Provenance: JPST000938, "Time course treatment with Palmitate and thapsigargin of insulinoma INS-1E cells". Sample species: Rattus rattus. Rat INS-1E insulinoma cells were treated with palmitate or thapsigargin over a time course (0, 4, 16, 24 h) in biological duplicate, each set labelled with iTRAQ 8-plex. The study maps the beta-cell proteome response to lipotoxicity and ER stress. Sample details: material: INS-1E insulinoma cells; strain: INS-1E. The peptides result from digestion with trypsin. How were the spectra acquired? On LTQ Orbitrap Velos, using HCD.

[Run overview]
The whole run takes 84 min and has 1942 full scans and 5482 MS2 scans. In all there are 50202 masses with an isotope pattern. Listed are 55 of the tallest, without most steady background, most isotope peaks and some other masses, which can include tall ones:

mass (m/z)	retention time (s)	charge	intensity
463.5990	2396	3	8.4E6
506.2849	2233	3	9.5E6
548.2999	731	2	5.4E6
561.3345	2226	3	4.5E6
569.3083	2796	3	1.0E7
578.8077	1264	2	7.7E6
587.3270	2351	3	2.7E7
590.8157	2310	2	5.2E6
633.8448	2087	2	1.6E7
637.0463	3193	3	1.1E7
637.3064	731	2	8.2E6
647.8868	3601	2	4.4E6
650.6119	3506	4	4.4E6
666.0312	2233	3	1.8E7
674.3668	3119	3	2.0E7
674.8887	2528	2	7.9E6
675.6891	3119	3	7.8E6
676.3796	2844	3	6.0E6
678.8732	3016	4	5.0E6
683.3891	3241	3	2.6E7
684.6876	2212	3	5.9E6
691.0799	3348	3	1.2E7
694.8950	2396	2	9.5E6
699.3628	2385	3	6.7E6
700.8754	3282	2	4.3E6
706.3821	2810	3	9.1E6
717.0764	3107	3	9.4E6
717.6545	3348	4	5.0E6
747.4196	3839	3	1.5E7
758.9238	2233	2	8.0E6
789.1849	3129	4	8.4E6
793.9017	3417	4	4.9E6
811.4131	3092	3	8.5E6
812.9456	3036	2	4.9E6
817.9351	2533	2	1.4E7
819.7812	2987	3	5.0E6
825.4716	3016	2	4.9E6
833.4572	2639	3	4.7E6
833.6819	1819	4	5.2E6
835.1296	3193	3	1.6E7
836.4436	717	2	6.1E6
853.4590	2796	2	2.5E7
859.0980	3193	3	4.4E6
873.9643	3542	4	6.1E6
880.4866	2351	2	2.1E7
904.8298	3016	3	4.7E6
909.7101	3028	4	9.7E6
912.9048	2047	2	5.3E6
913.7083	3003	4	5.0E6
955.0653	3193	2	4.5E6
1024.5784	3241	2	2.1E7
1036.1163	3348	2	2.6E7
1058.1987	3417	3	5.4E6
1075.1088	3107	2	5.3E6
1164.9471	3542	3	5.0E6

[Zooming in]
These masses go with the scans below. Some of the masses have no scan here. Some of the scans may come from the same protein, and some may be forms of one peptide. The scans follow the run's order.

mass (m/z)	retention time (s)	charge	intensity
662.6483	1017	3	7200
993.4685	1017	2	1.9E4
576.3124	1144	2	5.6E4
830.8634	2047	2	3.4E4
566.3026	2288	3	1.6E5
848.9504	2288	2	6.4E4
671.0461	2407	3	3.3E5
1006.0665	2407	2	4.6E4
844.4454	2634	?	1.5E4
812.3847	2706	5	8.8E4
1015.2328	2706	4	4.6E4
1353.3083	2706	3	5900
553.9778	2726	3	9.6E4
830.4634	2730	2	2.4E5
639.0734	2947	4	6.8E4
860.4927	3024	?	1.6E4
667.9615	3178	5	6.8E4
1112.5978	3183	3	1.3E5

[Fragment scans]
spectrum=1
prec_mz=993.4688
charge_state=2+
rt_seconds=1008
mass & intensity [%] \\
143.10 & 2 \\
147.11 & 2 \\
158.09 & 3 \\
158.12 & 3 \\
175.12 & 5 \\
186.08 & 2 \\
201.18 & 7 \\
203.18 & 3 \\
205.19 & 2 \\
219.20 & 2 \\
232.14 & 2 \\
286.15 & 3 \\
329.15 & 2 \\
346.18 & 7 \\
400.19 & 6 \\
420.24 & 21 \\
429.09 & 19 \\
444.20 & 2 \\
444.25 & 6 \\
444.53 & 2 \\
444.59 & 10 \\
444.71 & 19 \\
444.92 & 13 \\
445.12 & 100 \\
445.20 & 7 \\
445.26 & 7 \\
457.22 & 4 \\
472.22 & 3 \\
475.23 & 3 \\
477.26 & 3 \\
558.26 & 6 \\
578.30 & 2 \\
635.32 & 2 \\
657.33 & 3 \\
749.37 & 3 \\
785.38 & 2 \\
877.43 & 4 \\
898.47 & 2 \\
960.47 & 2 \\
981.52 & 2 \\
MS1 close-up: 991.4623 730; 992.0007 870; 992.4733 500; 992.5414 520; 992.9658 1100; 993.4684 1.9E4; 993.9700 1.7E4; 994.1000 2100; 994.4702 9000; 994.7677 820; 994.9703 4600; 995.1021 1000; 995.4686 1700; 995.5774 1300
Peak assignments: y1 at 175.12, y2 at 232.14, y3 at 346.18, y4 at 475.23, b1 at 420.24, b2 at 477.26, b3 at 578.30, b4 at 635.32, b5 at 749.37, b6 at 877.43, y1-NH3 at 158.09, y3-NH3 at 329.15, y4-H2O at 457.22, y5-CH4SO at 558.26, y6-CH4SO at 657.33, y7-CH4SO at 785.38, y8-CH4SO at 898.47, b7-CH4SO at 960.47
Peptide matches: {"[iTRAQ8plex]-DGTGNQM[Oxidation]LQVM[Oxidation]ENGR": "high, 99%"}
From: Vacuolar protein sorting 13 homolog A (Vps13a, A0A8I6A4A2, Rattus norvegicus)

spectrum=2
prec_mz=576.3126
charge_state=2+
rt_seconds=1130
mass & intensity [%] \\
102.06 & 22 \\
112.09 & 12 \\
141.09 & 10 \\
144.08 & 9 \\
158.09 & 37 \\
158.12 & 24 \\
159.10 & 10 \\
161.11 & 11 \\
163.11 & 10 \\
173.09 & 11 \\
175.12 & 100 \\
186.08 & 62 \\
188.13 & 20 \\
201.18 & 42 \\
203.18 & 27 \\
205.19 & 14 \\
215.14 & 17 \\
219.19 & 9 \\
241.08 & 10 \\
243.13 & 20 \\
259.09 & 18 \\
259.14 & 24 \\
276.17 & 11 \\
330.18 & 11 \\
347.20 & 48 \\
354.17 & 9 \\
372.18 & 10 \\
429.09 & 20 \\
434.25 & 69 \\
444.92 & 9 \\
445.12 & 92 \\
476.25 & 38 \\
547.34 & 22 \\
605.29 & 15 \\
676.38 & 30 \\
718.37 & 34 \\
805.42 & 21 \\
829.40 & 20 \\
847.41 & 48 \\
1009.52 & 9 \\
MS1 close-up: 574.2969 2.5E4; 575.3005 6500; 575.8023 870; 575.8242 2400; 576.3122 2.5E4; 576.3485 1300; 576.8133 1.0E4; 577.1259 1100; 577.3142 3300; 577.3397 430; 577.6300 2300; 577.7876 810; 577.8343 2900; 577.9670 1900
Peak assignments: y1 at 175.12, y2 at 276.17, y3 at 347.20, y4 at 476.25, y5 at 605.29, y6 at 718.37, b1 at 434.25, b2 at 547.34, b3 at 676.38, b4 at 805.42, y1-NH3 at 158.09, y2-NH3 at 259.14, y3-NH3 at 330.18, internal-AT at 173.09, internal-LE-CO at 215.14, internal-EE-H2O at 241.08, internal-LE at 243.13, internal-EE at 259.09, internal-LEE-H2O at 354.17, internal-LEE at 372.18, imm. E at 102.06, imm. R-NH3 at 112.09
Peptide matches: {"[iTRAQ8plex]-ELEEATR": "high, 99%"}
From: WW and C2 domain containing 1 (Wwc1, A0ABK0L144, Rattus norvegicus)

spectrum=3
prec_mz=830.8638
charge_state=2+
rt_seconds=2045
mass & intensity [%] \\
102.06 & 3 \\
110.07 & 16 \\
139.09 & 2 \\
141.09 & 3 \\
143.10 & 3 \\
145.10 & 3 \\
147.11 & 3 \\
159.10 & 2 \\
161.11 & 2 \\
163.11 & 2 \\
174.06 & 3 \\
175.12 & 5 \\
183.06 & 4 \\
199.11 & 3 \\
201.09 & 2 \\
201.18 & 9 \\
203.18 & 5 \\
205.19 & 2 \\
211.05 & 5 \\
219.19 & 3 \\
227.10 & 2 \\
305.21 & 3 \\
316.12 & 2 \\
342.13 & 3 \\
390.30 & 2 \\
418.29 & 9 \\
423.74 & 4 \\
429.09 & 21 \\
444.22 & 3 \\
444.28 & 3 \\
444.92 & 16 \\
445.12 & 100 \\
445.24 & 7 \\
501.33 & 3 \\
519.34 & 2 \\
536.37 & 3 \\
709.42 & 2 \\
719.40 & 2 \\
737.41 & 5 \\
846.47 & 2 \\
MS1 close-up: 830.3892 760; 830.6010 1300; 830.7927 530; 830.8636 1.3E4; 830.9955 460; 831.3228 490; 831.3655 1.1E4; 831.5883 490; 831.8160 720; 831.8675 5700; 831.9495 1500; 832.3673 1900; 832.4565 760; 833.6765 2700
Peak assignments: none made
Peptide matches: not identified

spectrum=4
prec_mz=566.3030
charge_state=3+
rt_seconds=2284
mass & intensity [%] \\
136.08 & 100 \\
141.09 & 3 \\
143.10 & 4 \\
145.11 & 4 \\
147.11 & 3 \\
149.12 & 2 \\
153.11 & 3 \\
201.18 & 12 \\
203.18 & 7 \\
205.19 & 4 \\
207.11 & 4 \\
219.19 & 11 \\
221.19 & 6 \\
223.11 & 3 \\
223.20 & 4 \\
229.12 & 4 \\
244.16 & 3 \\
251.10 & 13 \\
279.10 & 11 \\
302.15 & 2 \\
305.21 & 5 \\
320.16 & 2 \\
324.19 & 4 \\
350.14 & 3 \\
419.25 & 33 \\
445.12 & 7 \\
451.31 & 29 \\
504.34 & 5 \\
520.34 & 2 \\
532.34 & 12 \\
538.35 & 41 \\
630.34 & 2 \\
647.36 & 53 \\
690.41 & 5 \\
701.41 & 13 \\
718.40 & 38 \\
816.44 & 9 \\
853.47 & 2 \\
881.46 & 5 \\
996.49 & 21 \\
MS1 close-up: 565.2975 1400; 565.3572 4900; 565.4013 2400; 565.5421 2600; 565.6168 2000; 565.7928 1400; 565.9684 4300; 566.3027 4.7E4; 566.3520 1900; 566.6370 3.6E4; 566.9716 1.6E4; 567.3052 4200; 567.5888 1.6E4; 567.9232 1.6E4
Peak assignments: y1 at 451.31, y2 at 538.35, y3 at 701.41, y4 at 816.44, b1 at 419.25, b2 at 532.34, b3 at 647.36, b4 at 718.40, b5 at 881.46, b6 at 996.49, y2-H2O at 520.34, b3-NH3 at 630.34, a2 at 504.34, a4 at 690.41, a5 at 853.47, internal-YS-CO at 223.11, internal-LD at 229.12, internal-YS at 251.10, internal-YD at 279.10, internal-DAY at 350.14, imm. Y at 136.08, tag ion at 305.21
Peptide matches: {"[iTRAQ8plex]-NLDAYDYSK[iTRAQ8plex]": "high, 99%"}
From: tRNA endonuclease ANKZF1 (Ankzf1, Q66H85, Rattus norvegicus)

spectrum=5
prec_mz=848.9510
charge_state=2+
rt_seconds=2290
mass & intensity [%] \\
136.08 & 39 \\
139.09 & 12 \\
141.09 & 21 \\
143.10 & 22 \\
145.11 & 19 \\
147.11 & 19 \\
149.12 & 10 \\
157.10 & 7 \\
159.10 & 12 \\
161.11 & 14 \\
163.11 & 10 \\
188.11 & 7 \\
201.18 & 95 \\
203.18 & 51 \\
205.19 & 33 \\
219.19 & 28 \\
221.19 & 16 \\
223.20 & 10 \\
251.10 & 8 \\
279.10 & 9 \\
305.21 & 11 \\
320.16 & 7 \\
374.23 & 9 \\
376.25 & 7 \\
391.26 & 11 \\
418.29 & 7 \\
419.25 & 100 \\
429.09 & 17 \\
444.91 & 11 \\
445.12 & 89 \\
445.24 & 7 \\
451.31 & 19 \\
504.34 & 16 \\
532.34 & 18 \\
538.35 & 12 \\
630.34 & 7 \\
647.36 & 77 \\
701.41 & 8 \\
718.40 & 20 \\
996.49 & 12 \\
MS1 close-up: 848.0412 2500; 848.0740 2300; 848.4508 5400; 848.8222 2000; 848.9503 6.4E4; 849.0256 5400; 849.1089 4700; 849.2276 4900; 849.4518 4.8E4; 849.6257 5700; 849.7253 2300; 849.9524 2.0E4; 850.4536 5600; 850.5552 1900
Same neutral mass as scan 4, in a different charge state and at about the same time. Recurring here: scan 4's b1, b2, b3, b4, b6, y1, y2 and y3.
Peak assignments: y1 at 451.31, y2 at 538.35, y3 at 701.41, b1 at 419.25, b2 at 532.34, b3 at 647.36, b4 at 718.40, b6 at 996.49, b3-NH3 at 630.34, a1 at 391.26, a2 at 504.34, imm. Y at 136.08, tag ion at 305.21
Peptide matches: {"[iTRAQ8plex]-NLDAYDYSK[iTRAQ8plex]": "high, 99%"}
From: tRNA endonuclease ANKZF1 (Ankzf1, Q66H85, Rattus norvegicus)

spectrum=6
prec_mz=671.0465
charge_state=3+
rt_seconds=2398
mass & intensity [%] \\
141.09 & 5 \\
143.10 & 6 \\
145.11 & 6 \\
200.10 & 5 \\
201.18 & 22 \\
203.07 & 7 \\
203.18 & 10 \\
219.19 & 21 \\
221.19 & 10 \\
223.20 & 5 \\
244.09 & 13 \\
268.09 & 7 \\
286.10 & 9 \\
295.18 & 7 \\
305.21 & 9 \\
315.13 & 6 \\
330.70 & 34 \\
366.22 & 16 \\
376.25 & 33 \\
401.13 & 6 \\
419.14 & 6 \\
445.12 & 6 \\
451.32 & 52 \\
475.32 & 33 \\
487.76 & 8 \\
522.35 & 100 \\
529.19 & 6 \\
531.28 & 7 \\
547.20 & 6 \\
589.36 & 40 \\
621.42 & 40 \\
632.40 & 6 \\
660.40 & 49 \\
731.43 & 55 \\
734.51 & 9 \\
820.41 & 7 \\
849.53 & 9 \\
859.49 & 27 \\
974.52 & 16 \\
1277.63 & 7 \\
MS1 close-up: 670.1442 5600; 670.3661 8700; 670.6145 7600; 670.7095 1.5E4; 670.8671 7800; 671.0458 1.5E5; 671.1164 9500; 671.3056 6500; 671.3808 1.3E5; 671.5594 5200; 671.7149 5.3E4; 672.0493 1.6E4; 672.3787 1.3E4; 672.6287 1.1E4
Peak assignments: y1 at 451.32, y2 at 522.35, y3 at 621.42, y4 at 734.51, y5 at 849.53, b1 at 376.25, b2 at 475.32, b3 at 589.36, b4 at 660.40, b5 at 731.43, b6 at 859.49, b7 at 974.52, b10 at 1277.63, a4 at 632.40, internal-AQ at 200.10, internal-DS at 203.07, internal-QD at 244.09, internal-AQD at 315.13, internal-DSTD at 419.14, tag ion at 305.21
Peptide matches: {"[iTRAQ8plex]-AVNAAQDSTDLVAK[iTRAQ8plex]": "high, 99%"}
From: T-complex protein 1 subunit alpha (Tcp1, P28480, Rattus norvegicus)

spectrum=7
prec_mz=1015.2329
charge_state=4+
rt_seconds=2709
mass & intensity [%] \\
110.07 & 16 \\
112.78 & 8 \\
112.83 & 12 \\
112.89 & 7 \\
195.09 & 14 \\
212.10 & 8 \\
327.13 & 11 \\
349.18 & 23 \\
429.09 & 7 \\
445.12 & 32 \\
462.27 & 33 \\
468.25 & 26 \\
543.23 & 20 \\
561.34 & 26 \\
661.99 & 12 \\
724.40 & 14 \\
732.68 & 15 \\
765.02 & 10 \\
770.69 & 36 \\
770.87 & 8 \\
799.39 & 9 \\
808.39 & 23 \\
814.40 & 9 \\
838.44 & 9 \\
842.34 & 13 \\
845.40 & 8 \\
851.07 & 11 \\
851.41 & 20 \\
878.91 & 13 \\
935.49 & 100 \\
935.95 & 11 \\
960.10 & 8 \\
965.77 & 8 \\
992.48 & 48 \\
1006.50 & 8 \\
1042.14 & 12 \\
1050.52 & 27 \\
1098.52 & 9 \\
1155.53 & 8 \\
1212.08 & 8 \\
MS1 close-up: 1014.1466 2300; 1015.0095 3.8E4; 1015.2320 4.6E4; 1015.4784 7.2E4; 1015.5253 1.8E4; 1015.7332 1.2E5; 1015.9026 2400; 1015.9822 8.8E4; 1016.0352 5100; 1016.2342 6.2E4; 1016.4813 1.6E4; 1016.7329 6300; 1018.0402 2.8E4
Peak assignments: y3 at 349.18, y4 at 462.27, y5 at 561.34, y6 at 724.40, y7 at 838.44, y8 at 935.49, y8^2+ at 468.25, y9 at 1050.52, b2 at 195.09, b5 at 543.23, b8 at 842.34, b11^2+ at 770.87, b13^2+ at 878.91, b15^2+ at 992.48, b15^3+ at 661.99, b17^2+ at 1098.52, b17^3+ at 732.68, b18^2+ at 1155.53, b18^3+ at 770.69, b19^2+ at 1212.08, b19^3+ at 808.39, b20^3+ at 851.07, b24^3+ at 965.77, internal-NP at 212.10, internal-NPD at 327.13, imm. H at 110.07, b20^3+ iso1 at 851.41
Peptide matches: {"HGGYQPSDEHK[iTRAQ8plex]TDLNPDNLQGGDDLDPNYVLSSR": "high, 99%"}
From: Creatine kinase B-type (Ckb, P07335, Rattus norvegicus)

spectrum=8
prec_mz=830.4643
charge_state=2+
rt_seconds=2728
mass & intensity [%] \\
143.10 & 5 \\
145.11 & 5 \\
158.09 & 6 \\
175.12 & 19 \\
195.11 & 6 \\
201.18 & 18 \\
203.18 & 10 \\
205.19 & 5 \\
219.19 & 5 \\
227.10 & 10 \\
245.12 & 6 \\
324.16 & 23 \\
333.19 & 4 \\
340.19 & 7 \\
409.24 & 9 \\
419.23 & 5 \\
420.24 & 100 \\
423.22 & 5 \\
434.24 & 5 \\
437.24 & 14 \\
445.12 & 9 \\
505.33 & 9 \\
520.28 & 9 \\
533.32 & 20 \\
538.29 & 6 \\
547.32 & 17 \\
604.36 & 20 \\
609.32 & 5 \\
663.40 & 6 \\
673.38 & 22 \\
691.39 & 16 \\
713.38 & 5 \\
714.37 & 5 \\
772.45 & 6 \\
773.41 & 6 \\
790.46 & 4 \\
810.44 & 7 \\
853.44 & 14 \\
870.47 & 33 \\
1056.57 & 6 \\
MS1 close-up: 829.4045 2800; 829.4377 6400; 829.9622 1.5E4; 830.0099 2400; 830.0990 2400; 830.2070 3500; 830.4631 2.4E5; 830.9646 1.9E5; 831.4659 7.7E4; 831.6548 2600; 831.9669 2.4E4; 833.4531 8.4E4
Peak assignments: y1 at 175.12, y3 at 333.19, y4 at 434.24, y5 at 547.32, y7 at 773.41, y8 at 870.47, y10 at 1056.57, b1 at 420.24, b2 at 533.32, b3 at 604.36, b4 at 691.39, b5 at 790.46, y1-NH3 at 158.09, y2-NH3 at 245.12, y8-NH3 at 853.44, y10-NH3^2+ at 520.28, b4-H2O at 673.38, b5-H2O at 772.45, a2 at 505.33, a4 at 663.40, internal-PP at 195.11, internal-PE at 227.10, internal-PPE at 324.16, internal-PEL at 340.19, internal-VPPE at 423.22, internal-PPEL at 437.24, internal-PPELT at 538.29, internal-PPELTA at 609.32
Peptide matches: {"[iTRAQ8plex]-DLASVPPELTASR": "high, 99%"}
From: Dishevelled segment polarity protein 3 (Dvl3, A0A8I6GKX7, Rattus norvegicus)

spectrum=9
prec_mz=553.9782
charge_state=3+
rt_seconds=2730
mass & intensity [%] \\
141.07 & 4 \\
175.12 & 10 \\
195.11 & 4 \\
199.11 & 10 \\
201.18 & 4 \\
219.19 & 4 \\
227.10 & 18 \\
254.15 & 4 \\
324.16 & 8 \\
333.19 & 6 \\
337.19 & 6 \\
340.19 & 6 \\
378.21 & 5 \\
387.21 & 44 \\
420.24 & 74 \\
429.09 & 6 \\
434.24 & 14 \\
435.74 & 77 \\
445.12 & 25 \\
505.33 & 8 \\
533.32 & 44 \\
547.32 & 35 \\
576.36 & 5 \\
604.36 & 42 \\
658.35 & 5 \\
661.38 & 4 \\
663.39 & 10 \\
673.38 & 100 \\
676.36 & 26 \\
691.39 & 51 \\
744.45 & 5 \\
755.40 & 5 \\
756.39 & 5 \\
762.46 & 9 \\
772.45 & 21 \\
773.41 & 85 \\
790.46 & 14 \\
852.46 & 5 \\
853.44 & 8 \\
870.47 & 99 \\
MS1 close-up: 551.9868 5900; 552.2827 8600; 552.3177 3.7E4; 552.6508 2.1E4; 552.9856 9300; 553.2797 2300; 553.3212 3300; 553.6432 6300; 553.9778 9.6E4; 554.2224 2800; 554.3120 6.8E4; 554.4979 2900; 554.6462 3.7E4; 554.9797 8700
The same neutral mass as scan 8, in a different charge state and at about the same time. Shared peaks include scan 8's b4, b5, y1, y3, y4, y5, y7 and y8.
Peak assignments: y1 at 175.12, y3 at 333.19, y4 at 434.24, y5 at 547.32, y6 at 676.36, y7 at 773.41, y7^2+ at 387.21, y8 at 870.47, y8^2+ at 435.74, b1 at 420.24, b2 at 533.32, b3 at 604.36, b4 at 691.39, b5 at 790.46, y6-H2O at 658.35, y7-H2O at 755.40, y7-NH3 at 756.39, y7-H2O^2+ at 378.21, y8-H2O at 852.46, y8-NH3 at 853.44, b4-H2O at 673.38, b5-H2O at 772.45, a2 at 505.33, a3 at 576.36, a4 at 663.39, a5 at 762.46, internal-PP at 195.11, internal-PE-CO at 199.11, internal-PE at 227.10, internal-PPE at 324.16, internal-PEL at 340.19
Peptide matches: {"[iTRAQ8plex]-DLASVPPELTASR": "high, 99%"}
From: Dishevelled segment polarity protein 3 (Dvl3, A0A8I6GKX7, Rattus norvegicus)

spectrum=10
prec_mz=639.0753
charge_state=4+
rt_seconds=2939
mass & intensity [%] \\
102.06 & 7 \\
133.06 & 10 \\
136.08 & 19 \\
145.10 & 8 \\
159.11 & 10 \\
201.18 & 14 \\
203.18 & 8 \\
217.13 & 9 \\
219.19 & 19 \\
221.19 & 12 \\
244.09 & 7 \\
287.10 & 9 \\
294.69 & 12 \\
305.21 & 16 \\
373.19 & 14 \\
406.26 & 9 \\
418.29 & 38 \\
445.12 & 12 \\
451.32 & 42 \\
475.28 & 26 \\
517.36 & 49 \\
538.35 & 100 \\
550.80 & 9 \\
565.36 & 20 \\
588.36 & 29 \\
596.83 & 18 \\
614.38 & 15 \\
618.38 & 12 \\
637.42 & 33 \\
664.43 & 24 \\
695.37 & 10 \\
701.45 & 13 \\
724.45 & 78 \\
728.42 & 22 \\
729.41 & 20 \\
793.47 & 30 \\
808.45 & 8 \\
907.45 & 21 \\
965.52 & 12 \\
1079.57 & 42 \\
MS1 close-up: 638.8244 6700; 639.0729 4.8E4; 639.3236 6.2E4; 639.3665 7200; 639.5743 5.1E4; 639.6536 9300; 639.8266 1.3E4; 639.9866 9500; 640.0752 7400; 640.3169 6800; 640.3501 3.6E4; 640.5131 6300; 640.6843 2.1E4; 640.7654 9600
Peak assignments: none made
Peptide matches: no reliable match

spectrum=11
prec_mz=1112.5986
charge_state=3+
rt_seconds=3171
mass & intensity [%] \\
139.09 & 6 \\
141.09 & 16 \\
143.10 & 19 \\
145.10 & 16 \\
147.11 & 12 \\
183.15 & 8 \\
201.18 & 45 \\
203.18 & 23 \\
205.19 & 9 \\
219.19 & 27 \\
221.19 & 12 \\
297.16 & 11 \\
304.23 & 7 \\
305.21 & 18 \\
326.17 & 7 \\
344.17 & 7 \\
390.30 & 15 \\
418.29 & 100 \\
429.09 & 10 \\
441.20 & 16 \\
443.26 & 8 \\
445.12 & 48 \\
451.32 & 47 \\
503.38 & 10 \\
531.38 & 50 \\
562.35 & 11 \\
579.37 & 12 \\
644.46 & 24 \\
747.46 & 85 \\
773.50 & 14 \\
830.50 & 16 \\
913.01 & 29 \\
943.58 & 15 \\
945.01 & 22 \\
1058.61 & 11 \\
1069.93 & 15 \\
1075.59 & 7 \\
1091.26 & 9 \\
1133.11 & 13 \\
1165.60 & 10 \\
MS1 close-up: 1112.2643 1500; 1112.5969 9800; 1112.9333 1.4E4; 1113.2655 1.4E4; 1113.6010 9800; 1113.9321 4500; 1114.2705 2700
Peak assignments: y1 at 451.32, y2 at 579.37, y4 at 747.46, b1 at 418.29, b2 at 531.38, b3 at 644.46, b4 at 773.50, b13^2+ at 945.01, y2-NH3 at 562.35, y5-CH4SO at 830.50, y6-CH4SO at 943.58, y7-CH4SO at 1058.61, a1 at 390.30, a2 at 503.38, p-CH4SO^3+ at 1091.26, internal-PAQ at 297.16, internal-PID at 326.17, internal-PIDD at 441.20, tag ion at 305.21
Peptide matches: {"[iTRAQ8plex]-LLIEM[Oxidation]EQRLEQGQPIDDLM[Oxidation]PAQK[iTRAQ8plex]": "fairly high, 90%"}
From: Creatine kinase B-type (Ckb, P07335, Rattus norvegicus)

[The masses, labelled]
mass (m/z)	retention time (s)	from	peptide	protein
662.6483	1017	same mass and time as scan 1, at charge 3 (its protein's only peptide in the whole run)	[iTRAQ8plex]-DGTGNQM[Oxidation]LQVM[Oxidation]ENGR	Vps13a (rests on one peptide)
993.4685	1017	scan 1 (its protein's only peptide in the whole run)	[iTRAQ8plex]-DGTGNQM[Oxidation]LQVM[Oxidation]ENGR	Vps13a (rests on one peptide)
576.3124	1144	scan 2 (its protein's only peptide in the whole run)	[iTRAQ8plex]-ELEEATR	Wwc1 (rests on one peptide)
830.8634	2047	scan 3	unassigned	-
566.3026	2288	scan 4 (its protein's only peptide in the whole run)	[iTRAQ8plex]-NLDAYDYSK[iTRAQ8plex]	Ankzf1 (rests on one peptide)
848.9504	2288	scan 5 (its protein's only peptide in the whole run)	[iTRAQ8plex]-NLDAYDYSK[iTRAQ8plex]	Ankzf1 (rests on one peptide)
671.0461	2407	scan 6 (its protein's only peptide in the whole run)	[iTRAQ8plex]-AVNAAQDSTDLVAK[iTRAQ8plex]	Tcp1 (rests on one peptide)
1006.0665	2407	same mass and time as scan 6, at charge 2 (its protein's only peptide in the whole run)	[iTRAQ8plex]-AVNAAQDSTDLVAK[iTRAQ8plex]	Tcp1 (rests on one peptide)
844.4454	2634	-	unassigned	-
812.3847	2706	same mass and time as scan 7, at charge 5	HGGYQPSDEHK[iTRAQ8plex]TDLNPDNLQGGDDLDPNYVLSSR	Ckb
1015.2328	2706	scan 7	HGGYQPSDEHK[iTRAQ8plex]TDLNPDNLQGGDDLDPNYVLSSR	Ckb
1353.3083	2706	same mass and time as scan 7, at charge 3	HGGYQPSDEHK[iTRAQ8plex]TDLNPDNLQGGDDLDPNYVLSSR	Ckb
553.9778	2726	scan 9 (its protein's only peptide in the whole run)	[iTRAQ8plex]-DLASVPPELTASR	Dvl3 (rests on one peptide)
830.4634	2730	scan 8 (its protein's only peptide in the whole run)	[iTRAQ8plex]-DLASVPPELTASR	Dvl3 (rests on one peptide)
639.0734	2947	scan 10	unassigned	-
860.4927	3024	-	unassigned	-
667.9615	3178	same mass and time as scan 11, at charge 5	[iTRAQ8plex]-LLIEM[Oxidation]EQRLEQGQPIDDLM[Oxidation]PAQK[iTRAQ8plex]	Ckb
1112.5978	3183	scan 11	[iTRAQ8plex]-LLIEM[Oxidation]EQRLEQGQPIDDLM[Oxidation]PAQK[iTRAQ8plex]	Ckb

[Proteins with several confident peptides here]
- Scans 7 and 11: 2 peptides of Creatine kinase B-type (Ckb, P07335, Rattus norvegicus). These scans cover residues 97-130 and 359-381 of its 381 residues.